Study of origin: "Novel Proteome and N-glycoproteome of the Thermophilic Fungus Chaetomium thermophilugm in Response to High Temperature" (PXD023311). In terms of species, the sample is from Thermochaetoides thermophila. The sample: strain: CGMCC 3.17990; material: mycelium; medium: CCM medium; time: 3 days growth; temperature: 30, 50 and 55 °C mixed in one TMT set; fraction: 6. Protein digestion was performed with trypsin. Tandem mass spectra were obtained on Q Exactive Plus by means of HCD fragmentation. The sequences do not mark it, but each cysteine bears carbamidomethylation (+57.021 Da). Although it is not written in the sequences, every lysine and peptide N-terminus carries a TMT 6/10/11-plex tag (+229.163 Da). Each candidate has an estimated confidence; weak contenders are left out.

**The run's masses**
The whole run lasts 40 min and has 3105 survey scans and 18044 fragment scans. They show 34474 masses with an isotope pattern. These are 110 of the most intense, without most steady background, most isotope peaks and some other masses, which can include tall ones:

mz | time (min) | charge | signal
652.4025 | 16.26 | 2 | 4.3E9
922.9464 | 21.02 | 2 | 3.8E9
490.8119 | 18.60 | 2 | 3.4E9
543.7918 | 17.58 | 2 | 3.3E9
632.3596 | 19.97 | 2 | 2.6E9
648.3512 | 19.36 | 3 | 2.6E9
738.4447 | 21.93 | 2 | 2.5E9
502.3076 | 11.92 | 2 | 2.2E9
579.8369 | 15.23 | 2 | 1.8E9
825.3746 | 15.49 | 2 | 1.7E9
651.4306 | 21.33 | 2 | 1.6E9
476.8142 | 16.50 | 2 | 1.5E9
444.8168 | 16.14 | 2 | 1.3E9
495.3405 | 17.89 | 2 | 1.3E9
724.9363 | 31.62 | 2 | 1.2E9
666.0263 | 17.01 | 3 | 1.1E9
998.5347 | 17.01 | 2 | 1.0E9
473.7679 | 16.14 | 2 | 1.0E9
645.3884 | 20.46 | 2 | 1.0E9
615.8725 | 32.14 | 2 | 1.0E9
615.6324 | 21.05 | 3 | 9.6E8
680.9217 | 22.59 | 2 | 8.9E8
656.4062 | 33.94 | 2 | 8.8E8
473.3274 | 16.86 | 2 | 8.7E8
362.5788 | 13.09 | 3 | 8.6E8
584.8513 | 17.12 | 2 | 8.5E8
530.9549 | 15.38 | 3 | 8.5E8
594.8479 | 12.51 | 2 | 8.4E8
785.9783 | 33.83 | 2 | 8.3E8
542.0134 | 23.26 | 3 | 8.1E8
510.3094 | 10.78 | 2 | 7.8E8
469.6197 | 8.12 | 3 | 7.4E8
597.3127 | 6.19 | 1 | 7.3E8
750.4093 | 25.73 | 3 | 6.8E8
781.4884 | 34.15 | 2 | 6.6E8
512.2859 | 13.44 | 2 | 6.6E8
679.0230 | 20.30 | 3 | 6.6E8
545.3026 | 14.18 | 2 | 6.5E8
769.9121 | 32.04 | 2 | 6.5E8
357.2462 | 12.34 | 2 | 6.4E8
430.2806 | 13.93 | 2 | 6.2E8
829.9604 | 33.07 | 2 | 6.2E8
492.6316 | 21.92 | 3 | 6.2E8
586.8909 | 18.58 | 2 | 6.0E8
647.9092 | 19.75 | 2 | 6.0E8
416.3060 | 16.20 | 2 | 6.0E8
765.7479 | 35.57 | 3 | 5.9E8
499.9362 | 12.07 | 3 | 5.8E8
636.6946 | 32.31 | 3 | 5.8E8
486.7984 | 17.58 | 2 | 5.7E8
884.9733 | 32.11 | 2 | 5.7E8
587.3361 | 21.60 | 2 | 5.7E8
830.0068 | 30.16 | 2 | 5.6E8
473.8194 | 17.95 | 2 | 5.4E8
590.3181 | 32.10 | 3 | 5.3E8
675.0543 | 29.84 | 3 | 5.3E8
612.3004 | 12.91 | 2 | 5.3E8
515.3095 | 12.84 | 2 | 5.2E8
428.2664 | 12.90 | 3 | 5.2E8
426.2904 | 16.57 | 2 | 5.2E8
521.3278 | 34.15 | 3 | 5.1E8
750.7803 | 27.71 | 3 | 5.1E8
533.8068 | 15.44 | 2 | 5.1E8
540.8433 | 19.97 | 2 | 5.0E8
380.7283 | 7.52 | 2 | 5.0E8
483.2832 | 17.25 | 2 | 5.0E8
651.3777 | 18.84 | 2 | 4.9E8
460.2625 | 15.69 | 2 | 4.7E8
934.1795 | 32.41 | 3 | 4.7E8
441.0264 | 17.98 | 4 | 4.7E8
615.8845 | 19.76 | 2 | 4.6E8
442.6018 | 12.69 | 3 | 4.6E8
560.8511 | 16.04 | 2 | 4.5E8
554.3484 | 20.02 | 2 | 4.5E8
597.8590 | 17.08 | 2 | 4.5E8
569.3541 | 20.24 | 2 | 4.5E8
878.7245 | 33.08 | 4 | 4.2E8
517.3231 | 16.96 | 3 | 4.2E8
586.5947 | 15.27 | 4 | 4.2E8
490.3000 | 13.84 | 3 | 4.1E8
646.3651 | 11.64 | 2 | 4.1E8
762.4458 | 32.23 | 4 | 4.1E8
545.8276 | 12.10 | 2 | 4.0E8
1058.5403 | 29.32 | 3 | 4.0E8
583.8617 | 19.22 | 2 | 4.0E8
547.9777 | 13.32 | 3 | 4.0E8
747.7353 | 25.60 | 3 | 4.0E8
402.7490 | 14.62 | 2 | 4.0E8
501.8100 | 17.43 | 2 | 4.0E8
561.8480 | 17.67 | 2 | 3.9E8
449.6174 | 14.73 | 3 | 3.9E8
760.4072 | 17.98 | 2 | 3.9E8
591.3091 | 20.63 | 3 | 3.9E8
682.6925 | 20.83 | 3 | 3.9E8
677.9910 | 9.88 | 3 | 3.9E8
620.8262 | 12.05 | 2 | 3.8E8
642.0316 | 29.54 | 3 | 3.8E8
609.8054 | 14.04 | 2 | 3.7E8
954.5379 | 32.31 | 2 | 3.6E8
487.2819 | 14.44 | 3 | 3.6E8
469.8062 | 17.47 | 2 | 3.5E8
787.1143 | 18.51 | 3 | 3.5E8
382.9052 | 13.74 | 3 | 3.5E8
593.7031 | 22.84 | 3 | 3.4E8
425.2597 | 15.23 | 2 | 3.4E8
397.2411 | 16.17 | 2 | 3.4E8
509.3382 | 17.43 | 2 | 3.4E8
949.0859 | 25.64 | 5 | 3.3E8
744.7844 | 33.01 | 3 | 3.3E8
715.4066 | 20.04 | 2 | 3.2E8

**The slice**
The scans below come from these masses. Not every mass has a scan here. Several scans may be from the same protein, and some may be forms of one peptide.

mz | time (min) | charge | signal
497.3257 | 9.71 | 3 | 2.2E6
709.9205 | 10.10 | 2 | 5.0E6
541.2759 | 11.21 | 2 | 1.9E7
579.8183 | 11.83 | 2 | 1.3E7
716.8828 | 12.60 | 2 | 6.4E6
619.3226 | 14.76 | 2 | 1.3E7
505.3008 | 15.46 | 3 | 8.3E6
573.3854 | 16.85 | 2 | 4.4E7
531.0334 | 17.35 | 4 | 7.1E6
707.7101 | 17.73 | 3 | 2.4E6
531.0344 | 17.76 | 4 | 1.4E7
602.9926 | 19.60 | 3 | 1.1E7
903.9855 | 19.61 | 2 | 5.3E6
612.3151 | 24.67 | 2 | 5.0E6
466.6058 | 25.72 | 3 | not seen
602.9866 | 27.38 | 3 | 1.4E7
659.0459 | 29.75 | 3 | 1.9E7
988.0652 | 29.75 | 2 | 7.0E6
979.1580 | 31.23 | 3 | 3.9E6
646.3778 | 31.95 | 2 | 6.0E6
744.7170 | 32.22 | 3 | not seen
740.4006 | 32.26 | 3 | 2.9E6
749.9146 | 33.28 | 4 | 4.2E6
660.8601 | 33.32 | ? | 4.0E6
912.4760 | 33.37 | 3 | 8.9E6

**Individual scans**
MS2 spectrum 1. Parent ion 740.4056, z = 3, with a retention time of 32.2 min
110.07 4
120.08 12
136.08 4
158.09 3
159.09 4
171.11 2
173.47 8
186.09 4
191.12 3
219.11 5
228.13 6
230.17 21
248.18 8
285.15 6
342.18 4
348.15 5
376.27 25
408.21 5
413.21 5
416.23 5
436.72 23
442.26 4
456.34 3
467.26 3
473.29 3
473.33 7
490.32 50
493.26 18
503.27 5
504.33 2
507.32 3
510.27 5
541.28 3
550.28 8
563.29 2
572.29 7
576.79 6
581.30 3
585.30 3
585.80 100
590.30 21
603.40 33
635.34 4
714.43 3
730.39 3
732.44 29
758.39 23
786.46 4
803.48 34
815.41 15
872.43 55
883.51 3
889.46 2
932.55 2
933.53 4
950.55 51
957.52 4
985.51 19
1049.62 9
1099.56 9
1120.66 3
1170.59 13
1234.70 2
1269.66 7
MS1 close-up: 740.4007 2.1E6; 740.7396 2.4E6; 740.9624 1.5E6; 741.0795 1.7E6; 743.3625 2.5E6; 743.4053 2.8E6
Assignment: ADSSPAGGLNAVFAEINK, confident, 99%
Annotated peaks:
y1	376.27
y2	490.32
y3	603.40
y4	732.44
y5	803.48
y6	950.55
y7	1049.62
y8	1120.66
y9	1234.70
b2	416.23
b3	503.27
b4	590.30
b6	758.39
b7	815.41
b8	872.43
b9	985.51
b10	1099.56
b11	1170.59
b12	1269.66
y2-NH3	473.29
y4-H2O	714.43
y5-NH3	786.46
y6-H2O	932.55
y6-NH3	933.53
y6-NH3++	467.26
b4-H2O	572.29
a6	730.39
a9	957.52
internal NA-CO	158.09
internal GL	171.11
internal NA	186.09
internal FA-CO	191.12
internal FA	219.11
internal LN	228.13
internal GLN	285.15
internal GGLN	342.18
internal FAE	348.15
internal PAGGLN	510.27
immonium F	120.08
whole tag	230.17

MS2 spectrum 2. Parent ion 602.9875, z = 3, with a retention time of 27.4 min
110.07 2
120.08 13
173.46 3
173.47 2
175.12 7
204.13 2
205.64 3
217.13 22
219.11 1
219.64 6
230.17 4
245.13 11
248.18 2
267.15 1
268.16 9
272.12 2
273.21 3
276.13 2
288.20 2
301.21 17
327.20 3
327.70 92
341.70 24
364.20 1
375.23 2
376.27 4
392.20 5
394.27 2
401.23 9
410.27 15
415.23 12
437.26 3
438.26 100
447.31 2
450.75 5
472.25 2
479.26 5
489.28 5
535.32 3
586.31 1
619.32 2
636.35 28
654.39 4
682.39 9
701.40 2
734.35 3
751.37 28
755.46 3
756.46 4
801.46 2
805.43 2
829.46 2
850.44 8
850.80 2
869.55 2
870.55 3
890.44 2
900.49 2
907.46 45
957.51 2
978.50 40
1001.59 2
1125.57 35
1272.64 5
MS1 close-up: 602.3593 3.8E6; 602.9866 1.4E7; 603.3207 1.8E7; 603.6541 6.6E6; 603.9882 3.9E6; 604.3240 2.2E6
Assignment: AHPFFAGVDFNSLR, confident, 99%
Annotated peaks:
y1	175.12
y2	288.20
y3	375.23
y4	489.28
y5	636.35
y6	751.37
y7	850.44
y8	907.46
y9	978.50
y10	1125.57
y11	1272.64
b1	301.21
b2	438.26
b2++	219.64
b3	535.32
b3++	268.16
b4	682.39
b4++	341.70
b5	829.46
b5++	415.23
b6	900.49
b6++	450.75
b7	957.51
b7++	479.26
b9++	586.31
y4-NH3	472.25
y5-NH3	619.32
y6-NH3	734.35
y8-NH3	890.44
a1	273.21
a2	410.27
a4	654.39
a5	801.46
internal PF-CO	217.13
internal FA	219.11
internal PF	245.13
internal GVD	272.12
internal FAG	276.13
internal PFF	392.20
immonium H	110.07
immonium F	120.08
whole tag	230.17

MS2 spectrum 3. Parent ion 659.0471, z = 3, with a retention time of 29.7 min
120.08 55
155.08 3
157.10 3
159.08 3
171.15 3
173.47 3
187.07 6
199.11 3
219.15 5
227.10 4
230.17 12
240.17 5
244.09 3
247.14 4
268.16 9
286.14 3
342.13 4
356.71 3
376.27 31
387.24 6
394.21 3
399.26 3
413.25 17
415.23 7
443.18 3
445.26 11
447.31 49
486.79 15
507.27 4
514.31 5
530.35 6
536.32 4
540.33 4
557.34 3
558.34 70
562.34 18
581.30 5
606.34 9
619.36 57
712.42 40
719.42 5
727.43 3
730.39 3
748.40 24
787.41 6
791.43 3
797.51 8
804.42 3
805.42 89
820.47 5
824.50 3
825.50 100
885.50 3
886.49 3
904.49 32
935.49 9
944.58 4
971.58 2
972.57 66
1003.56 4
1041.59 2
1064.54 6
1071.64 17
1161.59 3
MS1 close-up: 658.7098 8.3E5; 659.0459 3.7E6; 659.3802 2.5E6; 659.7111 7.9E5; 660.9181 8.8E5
Assignment: NTIPGLFVVGEGDAK, confident, 99%
Annotated peaks:
y1	376.27
y2	447.31
y3	562.34
y4	619.36
y5	748.40
y6	805.42
y7	904.49
y8	1003.56
b2	445.26
b3	558.34
b5	712.42
b6	825.50
b7	972.57
b8	1071.64
y5-H2O	730.39
y6-H2O	787.41
y6-H2O++	394.21
y7-H2O	886.49
b3-H2O	540.33
a3	530.35
a6	797.51
a7	944.58
internal PG	155.08
internal VG	157.10
internal GE-CO	159.08
internal GE	187.07
internal FV-CO	219.15
internal GEG	244.09
internal FV	247.14
internal IPG	268.16
internal VGE	286.14
internal PGLF	415.23
immonium F	120.08
whole tag	230.17

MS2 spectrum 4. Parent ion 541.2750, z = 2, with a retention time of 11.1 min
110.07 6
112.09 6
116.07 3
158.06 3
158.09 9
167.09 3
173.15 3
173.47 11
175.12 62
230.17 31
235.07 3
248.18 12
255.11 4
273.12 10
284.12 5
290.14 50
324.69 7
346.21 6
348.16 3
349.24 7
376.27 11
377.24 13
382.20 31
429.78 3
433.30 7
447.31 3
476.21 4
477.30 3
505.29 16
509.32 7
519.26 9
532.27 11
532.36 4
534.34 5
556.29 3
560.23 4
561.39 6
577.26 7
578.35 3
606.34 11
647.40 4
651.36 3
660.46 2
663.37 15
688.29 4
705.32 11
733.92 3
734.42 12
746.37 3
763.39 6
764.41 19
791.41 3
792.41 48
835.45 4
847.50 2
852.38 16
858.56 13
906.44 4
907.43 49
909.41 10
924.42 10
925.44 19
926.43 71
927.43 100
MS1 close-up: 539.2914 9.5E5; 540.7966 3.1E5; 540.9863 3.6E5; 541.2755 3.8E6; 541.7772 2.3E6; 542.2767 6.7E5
Assignment: FQTGEDR, confident, 99%
Annotated peaks:
y1	175.12
y2	290.14
y4	476.21
y5	577.26
y6	705.32
b1	377.24
b2	505.29
b3	606.34
b4	663.37
b5	792.41
b6	907.43
y1-NH3	158.09
y2-NH3	273.12
y5-NH3	560.23
y6-NH3	688.29
a1	349.24
a2	477.30
a3	578.35
a5	764.41
prec-H2O++	532.27
immonium R-NH3	112.09
whole tag	230.17

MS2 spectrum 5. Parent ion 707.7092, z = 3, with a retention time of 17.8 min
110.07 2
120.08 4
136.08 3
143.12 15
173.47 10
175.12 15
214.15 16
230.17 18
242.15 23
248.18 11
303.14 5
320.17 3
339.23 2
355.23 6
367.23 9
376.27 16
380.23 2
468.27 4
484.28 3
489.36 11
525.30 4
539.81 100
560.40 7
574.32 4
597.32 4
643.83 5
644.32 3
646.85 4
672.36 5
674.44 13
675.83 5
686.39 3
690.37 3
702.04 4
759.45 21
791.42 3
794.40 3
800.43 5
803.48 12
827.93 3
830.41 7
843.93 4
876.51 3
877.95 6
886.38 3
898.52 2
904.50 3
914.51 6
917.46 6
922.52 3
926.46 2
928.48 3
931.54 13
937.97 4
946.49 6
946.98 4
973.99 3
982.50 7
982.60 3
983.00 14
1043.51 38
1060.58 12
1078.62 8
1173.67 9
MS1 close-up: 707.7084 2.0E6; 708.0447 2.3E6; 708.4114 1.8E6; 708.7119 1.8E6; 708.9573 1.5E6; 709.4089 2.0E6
Assignment: HTGFQQN[+0.9840]YRPQVFIR, confident, 99%
Annotated peaks:
y1	175.12
y6	759.45
y6++	380.23
y8	1078.62
y8++	539.81
y9++	597.32
y14++	877.95
b1	367.23
b2	468.27
b3	525.30
b4	672.36
b5	800.43
b6	928.48
b7	1043.51
b11++	794.40
b12++	843.93
b13++	917.46
y7-NH3	898.52
a1	339.23
internal YR	320.17
immonium H	110.07
immonium F	120.08
immonium Y	136.08
whole tag	230.17

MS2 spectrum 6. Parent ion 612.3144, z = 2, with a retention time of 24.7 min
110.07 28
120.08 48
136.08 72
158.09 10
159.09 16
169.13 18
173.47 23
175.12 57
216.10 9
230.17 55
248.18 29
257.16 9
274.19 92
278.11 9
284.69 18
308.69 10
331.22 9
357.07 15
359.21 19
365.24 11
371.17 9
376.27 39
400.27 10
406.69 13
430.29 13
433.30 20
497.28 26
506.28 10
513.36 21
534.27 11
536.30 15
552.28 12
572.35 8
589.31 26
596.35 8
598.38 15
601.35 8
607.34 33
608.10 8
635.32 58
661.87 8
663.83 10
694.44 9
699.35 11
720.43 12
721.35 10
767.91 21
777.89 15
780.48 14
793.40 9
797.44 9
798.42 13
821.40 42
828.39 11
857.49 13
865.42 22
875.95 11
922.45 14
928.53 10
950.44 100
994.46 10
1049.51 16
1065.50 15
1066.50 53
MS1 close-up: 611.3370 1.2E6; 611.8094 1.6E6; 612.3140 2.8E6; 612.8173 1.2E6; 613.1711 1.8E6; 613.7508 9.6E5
Assignment: EFEWEVR, confident, 99%
Annotated peaks:
y1	175.12
y2	274.19
y4	589.31
y6	865.42
b1	359.21
b2	506.28
b3	635.32
b4	821.40
b5	950.44
b6	1049.51
y1-NH3	158.09
y2-NH3	257.16
a1	331.22
a4	793.40
a5	922.45
immonium F	120.08
immonium W	159.09
whole tag	230.17

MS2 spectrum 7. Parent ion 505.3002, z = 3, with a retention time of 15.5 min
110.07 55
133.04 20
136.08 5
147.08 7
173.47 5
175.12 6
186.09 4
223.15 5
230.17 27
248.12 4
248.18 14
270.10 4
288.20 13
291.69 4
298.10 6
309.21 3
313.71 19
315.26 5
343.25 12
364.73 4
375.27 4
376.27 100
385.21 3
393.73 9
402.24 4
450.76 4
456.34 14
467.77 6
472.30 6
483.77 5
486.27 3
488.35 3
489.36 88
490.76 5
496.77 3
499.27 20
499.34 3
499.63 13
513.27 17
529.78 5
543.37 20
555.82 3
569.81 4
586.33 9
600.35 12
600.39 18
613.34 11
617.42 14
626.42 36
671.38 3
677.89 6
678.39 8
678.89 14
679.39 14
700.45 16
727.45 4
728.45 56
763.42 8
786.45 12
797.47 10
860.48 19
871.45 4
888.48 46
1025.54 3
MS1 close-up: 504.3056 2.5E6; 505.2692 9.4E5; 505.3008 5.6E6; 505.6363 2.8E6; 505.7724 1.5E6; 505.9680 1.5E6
Assignment: ILSGQCHIK, confident, 99%
Annotated peaks:
y1	376.27
y2	489.36
y3	626.42
y3++	313.71
y4	786.45
y4++	393.73
y6++	486.27
y7++	529.78
y8++	586.33
b1	343.25
b2	456.34
b3	543.37
b4	600.39
b5	728.45
b6	888.48
b7	1025.54
b7++	513.27
b8++	569.81
y4-NH3++	385.21
b6-NH3	871.45
a1	315.26
a5	700.45
a6	860.48
prec-NH3+++	499.63
internal GQ	186.09
internal CH-CO	270.10
internal CH	298.10
immonium H	110.07
immonium C(cam)	133.04
whole tag	230.17

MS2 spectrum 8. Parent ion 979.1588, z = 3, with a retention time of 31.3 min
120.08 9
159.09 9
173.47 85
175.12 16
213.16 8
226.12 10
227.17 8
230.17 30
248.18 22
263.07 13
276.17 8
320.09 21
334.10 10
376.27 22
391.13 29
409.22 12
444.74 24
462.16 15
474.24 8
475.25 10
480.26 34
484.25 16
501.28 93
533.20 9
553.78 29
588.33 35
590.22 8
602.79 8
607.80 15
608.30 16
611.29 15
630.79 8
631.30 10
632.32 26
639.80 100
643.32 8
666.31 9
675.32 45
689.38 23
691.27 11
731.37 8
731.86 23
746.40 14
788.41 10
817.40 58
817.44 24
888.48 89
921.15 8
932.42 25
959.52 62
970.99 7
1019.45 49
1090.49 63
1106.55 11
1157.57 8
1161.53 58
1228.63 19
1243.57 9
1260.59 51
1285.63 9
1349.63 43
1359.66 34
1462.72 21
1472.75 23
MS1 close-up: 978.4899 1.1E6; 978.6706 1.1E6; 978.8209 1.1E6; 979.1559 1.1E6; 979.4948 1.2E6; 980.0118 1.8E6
Assignment: NMITGAAAM[+15.9949]DGAIIVVAASDGQMPQTR with an M+1 precursor, confident, 99%
Annotated peaks:
y1	175.12
y2	276.17
y4	501.28
y5	632.32
y7	817.40
y8	932.42
y9	1019.45
y10	1090.49
y11	1161.53
y12	1260.59
y13	1359.66
y14	1472.75
b2	475.25
b3	588.33
b4	689.38
b5	746.40
b6	817.44
b7	888.48
b8	959.52
b9	1106.55
b12	1349.63
b13	1462.72
y4-NH3	484.25
y12-NH3	1243.57
b10-CH4SO	1157.57
internal IV	213.16
internal PQ	226.12
internal II	227.17
internal M[+15.9949]D	263.07
internal M[+15.9949]DG	320.09
internal AM[+15.9949]D	334.10
internal AM[+15.9949]DG	391.13
whole tag	230.17

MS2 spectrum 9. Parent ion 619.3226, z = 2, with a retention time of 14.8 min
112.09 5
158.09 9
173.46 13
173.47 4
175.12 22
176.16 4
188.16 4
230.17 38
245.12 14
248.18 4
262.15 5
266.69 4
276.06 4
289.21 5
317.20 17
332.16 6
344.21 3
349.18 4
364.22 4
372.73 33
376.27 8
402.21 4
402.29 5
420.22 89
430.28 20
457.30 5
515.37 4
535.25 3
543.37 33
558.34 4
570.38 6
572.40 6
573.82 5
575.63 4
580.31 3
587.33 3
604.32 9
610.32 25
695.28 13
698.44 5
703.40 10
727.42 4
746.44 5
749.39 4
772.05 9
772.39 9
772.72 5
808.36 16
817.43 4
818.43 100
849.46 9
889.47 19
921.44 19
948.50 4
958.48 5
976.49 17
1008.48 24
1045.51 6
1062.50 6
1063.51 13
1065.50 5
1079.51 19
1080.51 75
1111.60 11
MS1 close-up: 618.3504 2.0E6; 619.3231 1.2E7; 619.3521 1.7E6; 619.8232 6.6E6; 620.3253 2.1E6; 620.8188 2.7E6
Assignment: SLICDASSR, confident, 99%
Annotated peaks:
y1	175.12
y2	262.15
y3	349.18
y4	420.22
y5	535.25
y6	695.28
y7	808.36
y8	921.44
b1	317.20
b2	430.28
b3	543.37
b4	703.40
b5	818.43
b6	889.47
b7	976.49
y1-NH3	158.09
y2-NH3	245.12
y3-NH3	332.16
y4-H2O	402.21
b7-H2O	958.48
b8-H2O	1045.51
a1	289.21
a2	402.29
a3	515.37
a7	948.50
prec-H2O++	610.32
internal CD	276.06
immonium R-NH3	112.09
whole tag	230.17

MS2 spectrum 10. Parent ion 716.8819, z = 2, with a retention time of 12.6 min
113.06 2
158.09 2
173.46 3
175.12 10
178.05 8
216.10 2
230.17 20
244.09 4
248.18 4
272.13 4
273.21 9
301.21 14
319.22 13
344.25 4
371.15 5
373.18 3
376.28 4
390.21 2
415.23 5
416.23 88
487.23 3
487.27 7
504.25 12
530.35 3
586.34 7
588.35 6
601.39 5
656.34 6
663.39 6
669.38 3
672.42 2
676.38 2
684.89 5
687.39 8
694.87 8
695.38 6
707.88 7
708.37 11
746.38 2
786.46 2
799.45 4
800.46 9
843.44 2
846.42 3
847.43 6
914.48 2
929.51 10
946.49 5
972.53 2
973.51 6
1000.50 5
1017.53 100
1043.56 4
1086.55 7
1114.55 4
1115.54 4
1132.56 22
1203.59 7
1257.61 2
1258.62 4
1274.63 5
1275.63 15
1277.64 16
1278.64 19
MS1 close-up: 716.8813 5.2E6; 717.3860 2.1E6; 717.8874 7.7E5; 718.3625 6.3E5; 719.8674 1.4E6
Assignment: AN[+0.9840]AVTIENTNR, confident, 99%
Annotated peaks:
y1	175.12
y3	390.21
y4	504.25
y6	746.38
y7	847.43
y8	946.49
y9	1017.53
y10	1132.56
b1	301.21
b2	416.23
b3	487.27
b4	586.34
b5	687.39
b6	800.46
b7	929.51
b8	1043.56
y1-NH3	158.09
y2-NH3	272.13
y3-NH3	373.18
y4-NH3	487.23
y9-NH3	1000.50
y10-H2O	1114.55
y10-NH3	1115.54
b5-H2O	669.38
a1	273.21
prec-H2O++	707.88
prec-NH3++	708.37
internal NT	216.10
internal EN	244.09
whole tag	230.17

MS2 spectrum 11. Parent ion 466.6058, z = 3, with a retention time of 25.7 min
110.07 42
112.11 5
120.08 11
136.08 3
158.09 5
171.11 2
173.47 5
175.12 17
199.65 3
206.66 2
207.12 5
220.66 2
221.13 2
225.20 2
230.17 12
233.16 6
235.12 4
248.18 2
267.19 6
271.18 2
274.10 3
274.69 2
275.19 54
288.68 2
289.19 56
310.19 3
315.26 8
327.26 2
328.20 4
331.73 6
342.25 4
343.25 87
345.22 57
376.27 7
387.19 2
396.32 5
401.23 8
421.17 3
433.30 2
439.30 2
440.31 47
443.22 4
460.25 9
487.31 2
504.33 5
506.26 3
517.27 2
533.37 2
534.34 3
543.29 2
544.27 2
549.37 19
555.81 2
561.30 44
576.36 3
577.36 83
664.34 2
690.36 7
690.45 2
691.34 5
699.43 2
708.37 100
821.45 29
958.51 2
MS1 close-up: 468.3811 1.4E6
Assignment: LPHIFTN[+0.9840]GLR, confident, 99%
Annotated peaks:
y1	175.12
y3	345.22
y4	460.25
y5	561.30
y6	708.37
y7	821.45
y8	958.51
b1	343.25
b2	440.31
b3	577.36
b3++	289.19
b4	690.45
b8++	555.81
y1-NH3	158.09
y2-NH3	271.18
y3-NH3	328.20
y4-NH3	443.22
y5-H2O	543.29
y5-NH3	544.27
y6-H2O	690.36
y6-NH3	691.34
a1	315.26
a3	549.37
internal GL	171.11
internal PH-CO	207.12
internal PH	235.12
internal TN[+0.9840]G	274.10
internal TN[+0.9840]GL	387.19
internal FTN[+0.9840]G	421.17
immonium H	110.07
immonium F	120.08
whole tag	230.17

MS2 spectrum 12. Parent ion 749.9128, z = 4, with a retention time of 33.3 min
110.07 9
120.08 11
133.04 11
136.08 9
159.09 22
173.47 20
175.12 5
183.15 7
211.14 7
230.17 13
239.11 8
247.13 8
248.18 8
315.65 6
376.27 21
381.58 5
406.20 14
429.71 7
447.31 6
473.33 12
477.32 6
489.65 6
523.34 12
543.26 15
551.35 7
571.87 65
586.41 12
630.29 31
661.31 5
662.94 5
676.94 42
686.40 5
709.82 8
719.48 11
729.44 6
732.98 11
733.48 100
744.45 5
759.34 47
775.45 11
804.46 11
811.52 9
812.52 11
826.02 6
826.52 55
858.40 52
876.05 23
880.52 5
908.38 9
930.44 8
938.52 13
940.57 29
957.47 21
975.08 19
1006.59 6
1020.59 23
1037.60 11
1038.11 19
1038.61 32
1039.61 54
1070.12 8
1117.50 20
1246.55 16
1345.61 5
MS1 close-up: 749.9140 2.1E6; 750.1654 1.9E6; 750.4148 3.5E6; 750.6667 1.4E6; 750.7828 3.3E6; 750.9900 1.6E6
Assignment: LNTQVKPLIWVECVVESHSGSR, confident, 99%
Annotated peaks:
y1	175.12
y4	406.20
y5	543.26
y6	630.29
y6++	315.65
y7	759.34
y8	858.40
y8++	429.71
y9	957.47
y10	1117.50
y11	1246.55
y12	1345.61
b4	686.40
b6++	571.87
b8++	676.94
b9++	733.48
b10++	826.52
b11++	876.05
b12++	940.57
b13++	1020.59
b14++	1070.12
internal PL-CO	183.15
internal PL	211.14
immonium H	110.07
immonium C(cam)	133.04
immonium W	159.09
whole tag	230.17

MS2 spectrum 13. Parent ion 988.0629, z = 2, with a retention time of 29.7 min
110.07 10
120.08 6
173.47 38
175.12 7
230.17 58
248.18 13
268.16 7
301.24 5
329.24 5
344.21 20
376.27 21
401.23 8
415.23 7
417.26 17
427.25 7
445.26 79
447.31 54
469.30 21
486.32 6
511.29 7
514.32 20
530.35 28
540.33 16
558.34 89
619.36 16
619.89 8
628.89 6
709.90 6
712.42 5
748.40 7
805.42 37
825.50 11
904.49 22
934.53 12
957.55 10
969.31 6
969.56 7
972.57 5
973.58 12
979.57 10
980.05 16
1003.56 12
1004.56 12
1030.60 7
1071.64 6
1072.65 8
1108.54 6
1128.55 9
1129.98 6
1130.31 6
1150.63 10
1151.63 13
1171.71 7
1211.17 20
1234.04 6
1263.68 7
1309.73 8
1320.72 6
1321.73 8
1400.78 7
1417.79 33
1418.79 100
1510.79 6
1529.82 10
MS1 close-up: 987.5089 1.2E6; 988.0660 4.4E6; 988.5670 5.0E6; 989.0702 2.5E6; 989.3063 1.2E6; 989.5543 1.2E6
The same neutral mass as scan 3, in a different charge state and at about the same time. The peaks in common include that scan's b8, y1, y2, y4, y5, y6, y7 and y8.
Assignment: NTIPGLFVVGEGDAK, confident, 99%
Annotated peaks:
y1	376.27
y2	447.31
y4	619.36
y5	748.40
y6	805.42
y7	904.49
y8	1003.56
y9	1150.63
y11	1320.72
y12	1417.79
b1	344.21
b2	445.26
b3	558.34
b5	712.42
b6	825.50
b7	972.57
b8	1071.64
b2-H2O	427.25
b3-H2O	540.33
a2	417.26
a3	530.35
internal IPG	268.16
internal PGLF	415.23
immonium F	120.08
whole tag	230.17
y8 M+1	1004.56
y9 M+1	1151.63
y11 M+1	1321.73

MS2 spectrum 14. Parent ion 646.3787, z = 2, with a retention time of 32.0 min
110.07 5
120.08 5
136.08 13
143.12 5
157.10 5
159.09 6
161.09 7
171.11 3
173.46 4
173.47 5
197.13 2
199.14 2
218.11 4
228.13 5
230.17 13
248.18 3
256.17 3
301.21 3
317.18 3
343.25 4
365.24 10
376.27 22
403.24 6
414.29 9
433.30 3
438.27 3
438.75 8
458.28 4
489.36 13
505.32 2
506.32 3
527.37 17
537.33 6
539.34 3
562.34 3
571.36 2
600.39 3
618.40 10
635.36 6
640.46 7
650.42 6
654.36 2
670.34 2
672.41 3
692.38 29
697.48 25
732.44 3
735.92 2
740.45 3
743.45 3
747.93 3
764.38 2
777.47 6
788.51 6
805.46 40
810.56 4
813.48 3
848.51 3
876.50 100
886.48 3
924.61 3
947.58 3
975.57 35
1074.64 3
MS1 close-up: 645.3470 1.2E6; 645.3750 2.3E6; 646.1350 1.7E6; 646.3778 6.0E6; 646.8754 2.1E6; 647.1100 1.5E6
Assignment: IYEGLAVVGAA, probable, 90%
Annotated peaks:
y2	161.09
y3	218.11
y4	317.18
b1	343.25
b2	506.32
b3	635.36
b4	692.38
b5	805.46
b6	876.50
b7	975.57
b8	1074.64
a5	777.47
a6	848.51
a7	947.58
internal GL-CO	143.12
internal VG	157.10
internal GL	171.11
internal VV	199.14
internal VGA	228.13
internal VVG	256.17
immonium Y	136.08
whole tag	230.17
Probable second peptide in the scan: DILTAYWQQTIHHLENDQHDYK, charge 5, m/z 646.13; its peaks: y1 376.27, b2 458.28, y2 539.34, b3 571.36, y3 654.36, b4 672.41, b5 743.45

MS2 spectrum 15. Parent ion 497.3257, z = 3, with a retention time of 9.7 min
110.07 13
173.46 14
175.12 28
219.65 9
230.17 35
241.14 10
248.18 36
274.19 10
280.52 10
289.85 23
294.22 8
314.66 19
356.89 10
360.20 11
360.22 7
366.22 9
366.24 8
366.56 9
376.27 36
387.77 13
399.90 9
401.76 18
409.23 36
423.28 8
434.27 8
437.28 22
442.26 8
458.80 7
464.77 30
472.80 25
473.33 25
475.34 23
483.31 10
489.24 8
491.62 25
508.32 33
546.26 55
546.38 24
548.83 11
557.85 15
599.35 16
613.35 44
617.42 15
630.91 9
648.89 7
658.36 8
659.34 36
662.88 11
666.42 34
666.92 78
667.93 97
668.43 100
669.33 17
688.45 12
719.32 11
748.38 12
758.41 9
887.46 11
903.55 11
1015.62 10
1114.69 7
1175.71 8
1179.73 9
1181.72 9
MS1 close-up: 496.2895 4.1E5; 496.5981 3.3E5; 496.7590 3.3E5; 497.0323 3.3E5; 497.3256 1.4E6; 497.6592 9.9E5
Assignment: KSGAAAAVK, confident, 99%
Annotated peaks:
y1	376.27
y2	475.34
y3	546.38
y4	617.42
y5	688.45
y8	903.55
b1++	294.22
b3++	366.24
b4++	401.76
b5++	437.28
b6++	472.80
b7	1015.62
b7++	508.32
b8	1114.69
b8++	557.85
whole tag	230.17

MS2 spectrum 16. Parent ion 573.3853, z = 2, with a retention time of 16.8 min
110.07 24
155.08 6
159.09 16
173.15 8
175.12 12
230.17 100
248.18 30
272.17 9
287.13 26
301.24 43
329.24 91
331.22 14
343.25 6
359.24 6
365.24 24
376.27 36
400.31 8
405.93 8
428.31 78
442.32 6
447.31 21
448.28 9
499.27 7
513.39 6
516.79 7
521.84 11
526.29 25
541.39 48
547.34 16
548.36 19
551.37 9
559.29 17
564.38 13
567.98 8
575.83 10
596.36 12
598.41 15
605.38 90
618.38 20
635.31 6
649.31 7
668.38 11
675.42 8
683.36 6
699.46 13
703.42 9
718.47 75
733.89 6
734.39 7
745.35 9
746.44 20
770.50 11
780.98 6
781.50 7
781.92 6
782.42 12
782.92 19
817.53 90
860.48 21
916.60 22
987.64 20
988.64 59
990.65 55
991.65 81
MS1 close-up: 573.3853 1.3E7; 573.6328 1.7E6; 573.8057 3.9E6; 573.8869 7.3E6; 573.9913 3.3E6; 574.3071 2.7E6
Assignment: VVIGTAK, confident, 99%
Annotated peaks:
y1	376.27
y2	447.31
y3	548.36
y4	605.38
y5	718.47
y6	817.53
b1	329.24
b2	428.31
b3	541.39
b4	598.41
b5	699.46
b6	770.50
a1	301.24
a2	400.31
a3	513.39
prec-H2O++	564.38
whole tag	230.17
Probable second peptide in the scan: AFVAQNPGN, charge 2, m/z 573.81; its peaks: y3 287.13, b2 448.28, b3 547.34, b4 618.38, b5 746.44, b6 860.48

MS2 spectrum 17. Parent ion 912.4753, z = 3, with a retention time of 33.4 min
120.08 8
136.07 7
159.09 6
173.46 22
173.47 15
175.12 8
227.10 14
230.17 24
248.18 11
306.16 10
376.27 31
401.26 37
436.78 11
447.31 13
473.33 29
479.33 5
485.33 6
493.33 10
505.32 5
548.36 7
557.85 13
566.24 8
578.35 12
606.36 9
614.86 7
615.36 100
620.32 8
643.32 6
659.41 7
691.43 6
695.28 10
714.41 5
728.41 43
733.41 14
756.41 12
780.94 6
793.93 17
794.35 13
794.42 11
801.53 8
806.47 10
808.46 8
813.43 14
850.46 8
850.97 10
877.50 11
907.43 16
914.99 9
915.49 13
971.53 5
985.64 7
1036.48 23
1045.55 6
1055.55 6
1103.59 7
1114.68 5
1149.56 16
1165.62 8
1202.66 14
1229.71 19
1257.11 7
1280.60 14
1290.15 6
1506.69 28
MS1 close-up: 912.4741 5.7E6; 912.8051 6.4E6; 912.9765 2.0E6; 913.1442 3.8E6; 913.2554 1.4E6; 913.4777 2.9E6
Assignment: KVDALEDPEMLELVEMEMR, confident, 99%
Annotated peaks:
y1	175.12
y2	306.16
y4	566.24
y5	695.28
y6	794.35
y7	907.43
y8	1036.48
y9	1149.56
y10	1280.60
y12	1506.69
b3	801.53
b3++	401.26
b4++	436.78
b5	985.64
b5++	493.33
b6	1114.68
b6++	557.85
b7	1229.71
b7++	615.36
b9++	728.41
b10++	793.93
b11++	850.46
b12++	914.99
b13++	971.53
internal PE	227.10
whole tag	230.17
b11++ M+1	850.97
b12++ M+1	915.49

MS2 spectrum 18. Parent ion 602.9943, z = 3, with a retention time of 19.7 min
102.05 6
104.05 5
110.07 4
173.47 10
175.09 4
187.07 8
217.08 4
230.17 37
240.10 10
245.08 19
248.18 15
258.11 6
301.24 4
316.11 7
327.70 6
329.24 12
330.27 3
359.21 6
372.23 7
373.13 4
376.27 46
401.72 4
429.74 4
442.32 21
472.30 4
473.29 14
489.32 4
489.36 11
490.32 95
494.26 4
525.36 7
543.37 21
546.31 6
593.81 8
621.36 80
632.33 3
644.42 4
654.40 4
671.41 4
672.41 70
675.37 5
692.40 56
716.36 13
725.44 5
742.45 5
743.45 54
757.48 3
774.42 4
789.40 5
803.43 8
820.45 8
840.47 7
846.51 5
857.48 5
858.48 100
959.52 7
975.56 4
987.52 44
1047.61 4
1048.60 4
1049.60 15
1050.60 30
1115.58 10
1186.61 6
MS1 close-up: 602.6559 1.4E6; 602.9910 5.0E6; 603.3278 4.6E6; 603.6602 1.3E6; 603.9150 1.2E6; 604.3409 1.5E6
Assignment: VITEADEQAMNK, confident, 99%
Annotated peaks:
y1	376.27
y2	490.32
y3	621.36
y4	692.40
y5	820.45
b1	329.24
b2	442.32
b3	543.37
b4	672.41
b5	743.45
b6	858.48
b7	987.52
b8	1115.58
b9	1186.61
y2-NH3	473.29
y4-NH3	675.37
y5-NH3	803.43
b3-H2O	525.36
b4-H2O	654.40
b5-H2O	725.44
b6-H2O	840.47
a1	301.24
a4	644.42
a7	959.52
internal AD	187.07
internal DE-CO	217.08
internal EQ-H2O	240.10
internal DE	245.08
internal EQ	258.11
internal EAD	316.11
internal DEQ	373.13
immonium E	102.05
immonium M	104.05
whole tag	230.17

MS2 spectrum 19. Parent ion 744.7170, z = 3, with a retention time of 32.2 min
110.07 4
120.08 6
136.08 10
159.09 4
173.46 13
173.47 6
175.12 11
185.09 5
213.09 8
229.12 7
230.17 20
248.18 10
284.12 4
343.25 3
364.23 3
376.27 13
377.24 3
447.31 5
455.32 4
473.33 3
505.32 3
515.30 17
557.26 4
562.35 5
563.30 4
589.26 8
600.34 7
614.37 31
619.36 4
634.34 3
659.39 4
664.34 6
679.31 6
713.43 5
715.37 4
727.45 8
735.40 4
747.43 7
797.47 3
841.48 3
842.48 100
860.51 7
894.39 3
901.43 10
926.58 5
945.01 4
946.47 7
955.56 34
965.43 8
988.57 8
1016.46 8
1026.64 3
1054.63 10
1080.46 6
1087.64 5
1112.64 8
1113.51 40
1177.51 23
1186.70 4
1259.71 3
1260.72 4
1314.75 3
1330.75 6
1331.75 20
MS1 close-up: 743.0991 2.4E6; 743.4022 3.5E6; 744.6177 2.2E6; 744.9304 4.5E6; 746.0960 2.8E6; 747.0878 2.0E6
Assignment: IGDVIDLVPDADDQM[+15.9949]LTR with an M+1 precursor, confident, 99%
Annotated peaks:
y1	175.12
y5	664.34
y7	894.39
y8	965.43
y9	1080.46
y10	1177.51
y10++	589.26
b1	343.25
b3	515.30
b4	614.37
b5	727.45
b6	842.48
b7	955.56
b8	1054.63
y5-CH4SO	600.34
y6-CH4SO	715.37
y8-CH4SO	901.43
y9-CH4SO	1016.46
y10-CH4SO	1113.51
y10-CH4SO++	557.26
a8	1026.64
internal PD-CO	185.09
internal PD	213.09
internal ID	229.12
internal PDA	284.12
whole tag	230.17

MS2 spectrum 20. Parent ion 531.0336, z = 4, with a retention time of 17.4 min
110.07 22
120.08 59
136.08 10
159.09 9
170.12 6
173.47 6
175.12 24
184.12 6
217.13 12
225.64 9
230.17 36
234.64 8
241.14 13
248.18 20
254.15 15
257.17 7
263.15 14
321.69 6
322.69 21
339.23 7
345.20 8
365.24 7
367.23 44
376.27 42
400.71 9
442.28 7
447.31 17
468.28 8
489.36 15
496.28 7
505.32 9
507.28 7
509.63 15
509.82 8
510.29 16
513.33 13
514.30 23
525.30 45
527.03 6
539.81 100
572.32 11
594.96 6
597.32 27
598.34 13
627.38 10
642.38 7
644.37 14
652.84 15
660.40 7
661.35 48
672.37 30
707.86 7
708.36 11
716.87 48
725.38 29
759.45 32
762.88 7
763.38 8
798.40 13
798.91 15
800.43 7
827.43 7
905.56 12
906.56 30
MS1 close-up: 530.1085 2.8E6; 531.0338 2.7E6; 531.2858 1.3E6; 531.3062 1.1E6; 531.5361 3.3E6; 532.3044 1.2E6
The same neutral mass as scan 5, at another charge and at about the same time. Shared peaks include that scan's b2, b3, b4, b5, y1, y6, y8++ and y9++.
Assignment: HTGFQQN[+0.9840]YRPQVFIR, confident, 98%
Annotated peaks:
y1	175.12
y6	759.45
y8++	539.81
y9++	597.32
y10++	661.35
y11++	725.38
y13++	827.43
b1	367.23
b1++	184.12
b2	468.28
b2++	234.64
b3	525.30
b3++	263.15
b4	672.37
b5	800.43
b5++	400.71
y10-NH3++	652.84
y11-NH3++	716.87
b2-H2O++	225.64
b3-H2O	507.28
b3-H2O++	254.15
a1	339.23
a4	644.37
immonium H	110.07
immonium F	120.08
immonium Y	136.08
whole tag	230.17

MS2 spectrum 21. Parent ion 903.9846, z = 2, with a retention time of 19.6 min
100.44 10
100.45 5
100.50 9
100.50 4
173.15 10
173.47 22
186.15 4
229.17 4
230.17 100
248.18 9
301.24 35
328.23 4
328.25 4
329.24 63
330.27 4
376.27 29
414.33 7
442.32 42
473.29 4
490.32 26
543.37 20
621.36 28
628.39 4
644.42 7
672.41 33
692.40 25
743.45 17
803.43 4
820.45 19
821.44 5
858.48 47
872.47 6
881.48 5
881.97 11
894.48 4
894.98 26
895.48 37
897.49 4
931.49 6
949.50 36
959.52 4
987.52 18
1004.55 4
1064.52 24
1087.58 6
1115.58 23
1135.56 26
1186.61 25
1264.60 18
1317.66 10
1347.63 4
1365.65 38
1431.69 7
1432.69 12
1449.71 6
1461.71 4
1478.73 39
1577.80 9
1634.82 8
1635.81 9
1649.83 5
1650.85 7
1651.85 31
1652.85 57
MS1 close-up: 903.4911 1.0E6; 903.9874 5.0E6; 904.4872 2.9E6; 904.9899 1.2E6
Same neutral mass as scan 18, at another charge and at about the same time. The peaks in common include scan 18's b7, b8, b9, y1, y2, y3, y4 and y5.
Assignment: VITEADEQAMNK, confident, 99%
Annotated peaks:
y1	376.27
y2	490.32
y3	621.36
y4	692.40
y5	820.45
y6	949.50
y7	1064.52
y8	1135.56
y9	1264.60
y10	1365.65
y11	1478.73
b1	329.24
b2	442.32
b3	543.37
b4	672.41
b5	743.45
b6	858.48
b7	987.52
b8	1115.58
b9	1186.61
b10	1317.66
b11	1431.69
y2-NH3	473.29
y5-NH3	803.43
y6-H2O	931.49
y10-H2O	1347.63
y11-NH3	1461.71
a1	301.24
a2	414.33
a4	644.42
a7	959.52
a8	1087.58
prec-H2O++	894.98
prec-NH3++	895.48
whole tag	230.17

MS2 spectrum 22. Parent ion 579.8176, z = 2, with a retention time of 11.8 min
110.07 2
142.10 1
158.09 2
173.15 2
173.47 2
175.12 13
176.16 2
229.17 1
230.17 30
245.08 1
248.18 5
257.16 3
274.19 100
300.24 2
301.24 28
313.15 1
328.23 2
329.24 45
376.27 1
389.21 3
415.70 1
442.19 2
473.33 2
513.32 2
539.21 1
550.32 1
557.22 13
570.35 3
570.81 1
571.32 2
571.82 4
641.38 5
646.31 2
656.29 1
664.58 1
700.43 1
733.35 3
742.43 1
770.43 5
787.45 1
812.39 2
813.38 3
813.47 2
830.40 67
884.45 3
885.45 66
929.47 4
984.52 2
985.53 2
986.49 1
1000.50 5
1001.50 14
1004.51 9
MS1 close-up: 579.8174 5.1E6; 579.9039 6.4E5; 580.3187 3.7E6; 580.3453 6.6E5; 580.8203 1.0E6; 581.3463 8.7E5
Assignment: VPSGAEDVR, confident, 99%
Annotated peaks:
y1	175.12
y2	274.19
y3	389.21
y6	646.31
y7	733.35
y8	830.40
y8++	415.70
b1	329.24
b3	513.32
b4	570.35
b5	641.38
b6	770.43
b7	885.45
b8	984.52
y1-NH3	158.09
y2-NH3	257.16
y8-H2O	812.39
y8-NH3	813.38
a1	301.24
a6	742.43
prec-H2O++	570.81
internal ED	245.08
internal PSGA	313.15
internal PSGAE	442.19
internal PSGAED	557.22
whole tag	230.17
prec-H2O++ M+1	571.32

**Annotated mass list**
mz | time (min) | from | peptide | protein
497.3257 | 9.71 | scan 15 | KSGAAAAVK | Pre-mRNA-processing factor 19 (G0SFY0)
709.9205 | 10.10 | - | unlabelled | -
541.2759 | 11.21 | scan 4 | FQTGEDR | Elongation factor 3 (G0S468)
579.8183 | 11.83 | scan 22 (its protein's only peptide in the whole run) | VPSGAEDVR | Integral membrane protein (G0SH43) (rests on one peptide)
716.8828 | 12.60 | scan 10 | AN[+0.9840]AVTIENTNR | Adenylyl cyclase-associated protein (G0S645)
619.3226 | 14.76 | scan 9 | SLICDASSR | non-specific serine/threonine protein kinase (G0SFF2)
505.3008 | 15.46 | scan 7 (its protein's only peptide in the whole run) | ILSGQCHIK | RSP5 (rests on one peptide)
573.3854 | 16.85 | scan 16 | VVIGTAK | Pre-mRNA-processing factor 19 (G0SFY0)
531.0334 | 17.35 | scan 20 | HTGFQQN[+0.9840]YRPQVFIR | Elongation factor Tu (G0SGB5)
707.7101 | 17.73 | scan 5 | HTGFQQN[+0.9840]YRPQVFIR | Elongation factor Tu (G0SGB5)
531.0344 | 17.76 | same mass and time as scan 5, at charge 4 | HTGFQQN[+0.9840]YRPQVFIR | Elongation factor Tu (G0SGB5)
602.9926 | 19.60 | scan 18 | VITEADEQAMNK | Elongation factor 3 (G0S468)
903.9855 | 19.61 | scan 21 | VITEADEQAMNK | Elongation factor 3 (G0S468)
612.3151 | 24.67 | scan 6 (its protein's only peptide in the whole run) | EFEWEVR | Phospholipase C-like protein (G0SC85) (rests on one peptide)
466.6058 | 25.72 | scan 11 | LPHIFTN[+0.9840]GLR | AB hydrolase-1 domain-containing protein (G0RYS6)
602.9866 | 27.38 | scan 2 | AHPFFAGVDFNSLR | non-specific serine/threonine protein kinase (G0SFF2)
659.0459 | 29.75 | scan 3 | NTIPGLFVVGEGDAK | AB hydrolase-1 domain-containing protein (G0RYS6)
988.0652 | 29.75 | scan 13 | NTIPGLFVVGEGDAK | AB hydrolase-1 domain-containing protein (G0RYS6)
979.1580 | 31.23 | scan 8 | NMITGAAAM[+15.9949]DGAIIVVAASDGQMPQTR with an M+1 precursor | Elongation factor Tu (G0SGB5)
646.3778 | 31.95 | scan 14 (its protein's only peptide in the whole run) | IYEGLAVVGAA | Cleavage and polyadenylation specificity factor subunit 2 (G0S2F2) (rests on one peptide)
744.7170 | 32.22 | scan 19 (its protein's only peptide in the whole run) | IGDVIDLVPDADDQM[+15.9949]LTR with an M+1 precursor | RSP5 (rests on one peptide)
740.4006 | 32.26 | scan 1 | ADSSPAGGLNAVFAEINK | Adenylyl cyclase-associated protein (G0S645)
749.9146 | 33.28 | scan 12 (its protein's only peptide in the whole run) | LNTQVKPLIWVECVVESHSGSR | AP-1 complex subunit mu-1-like protein (G0SD31) (rests on one peptide)
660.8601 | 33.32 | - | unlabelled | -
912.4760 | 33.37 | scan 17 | KVDALEDPEMLELVEMEMR | Elongation factor Tu (G0SGB5)

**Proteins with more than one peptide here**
- Scans 1 and 10: 2 peptides of Adenylyl cyclase-associated protein (CTHT_0034130, G0S645, Chaetomium thermophilum). These scans cover residues 303-320 and 425-435 of its 540 residues.
- Scans 2 and 9: 2 peptides of non-specific serine/threonine protein kinase (CTHT_0061830, G0SFF2, Chaetomium thermophilum). These scans cover residues 379-387 and 399-412 of its 488 residues.
- Scans 3, 11 and 13: 2 peptides of AB hydrolase-1 domain-containing protein (CTHT_0007740, G0RYS6, Chaetomium thermophilum). These scans cover residues 39-48 and 481-495 of its 542 residues.
- Scans 4, 18 and 21: 2 peptides of Elongation factor 3 (CTHT_0030910, G0S468, Chaetomium thermophilum). These scans cover residues 779-785 and 794-805 of its 1062 residues.
- Scans 5, 8, 17 and 20: 3 peptides of Elongation factor Tu (CTHT_0065730, G0SGB5, Chaetomium thermophilum). These scans cover residues 133-159, 179-197 and 365-379 of its 444 residues.
- Scans 7 and 19: 2 peptides of E3 ubiquitin-protein ligase RSP5 (RSP5, G0S9J5, Chaetomium thermophilum). These scans cover residues 101-118 and 460-468 of its 820 residues.
- Scans 15 and 16: 2 peptides of Pre-mRNA-processing factor 19 (CTHT_0072540, G0SFY0, Chaetomium thermophilum). These scans cover residues 255-261 and 394-402 of its 480 residues.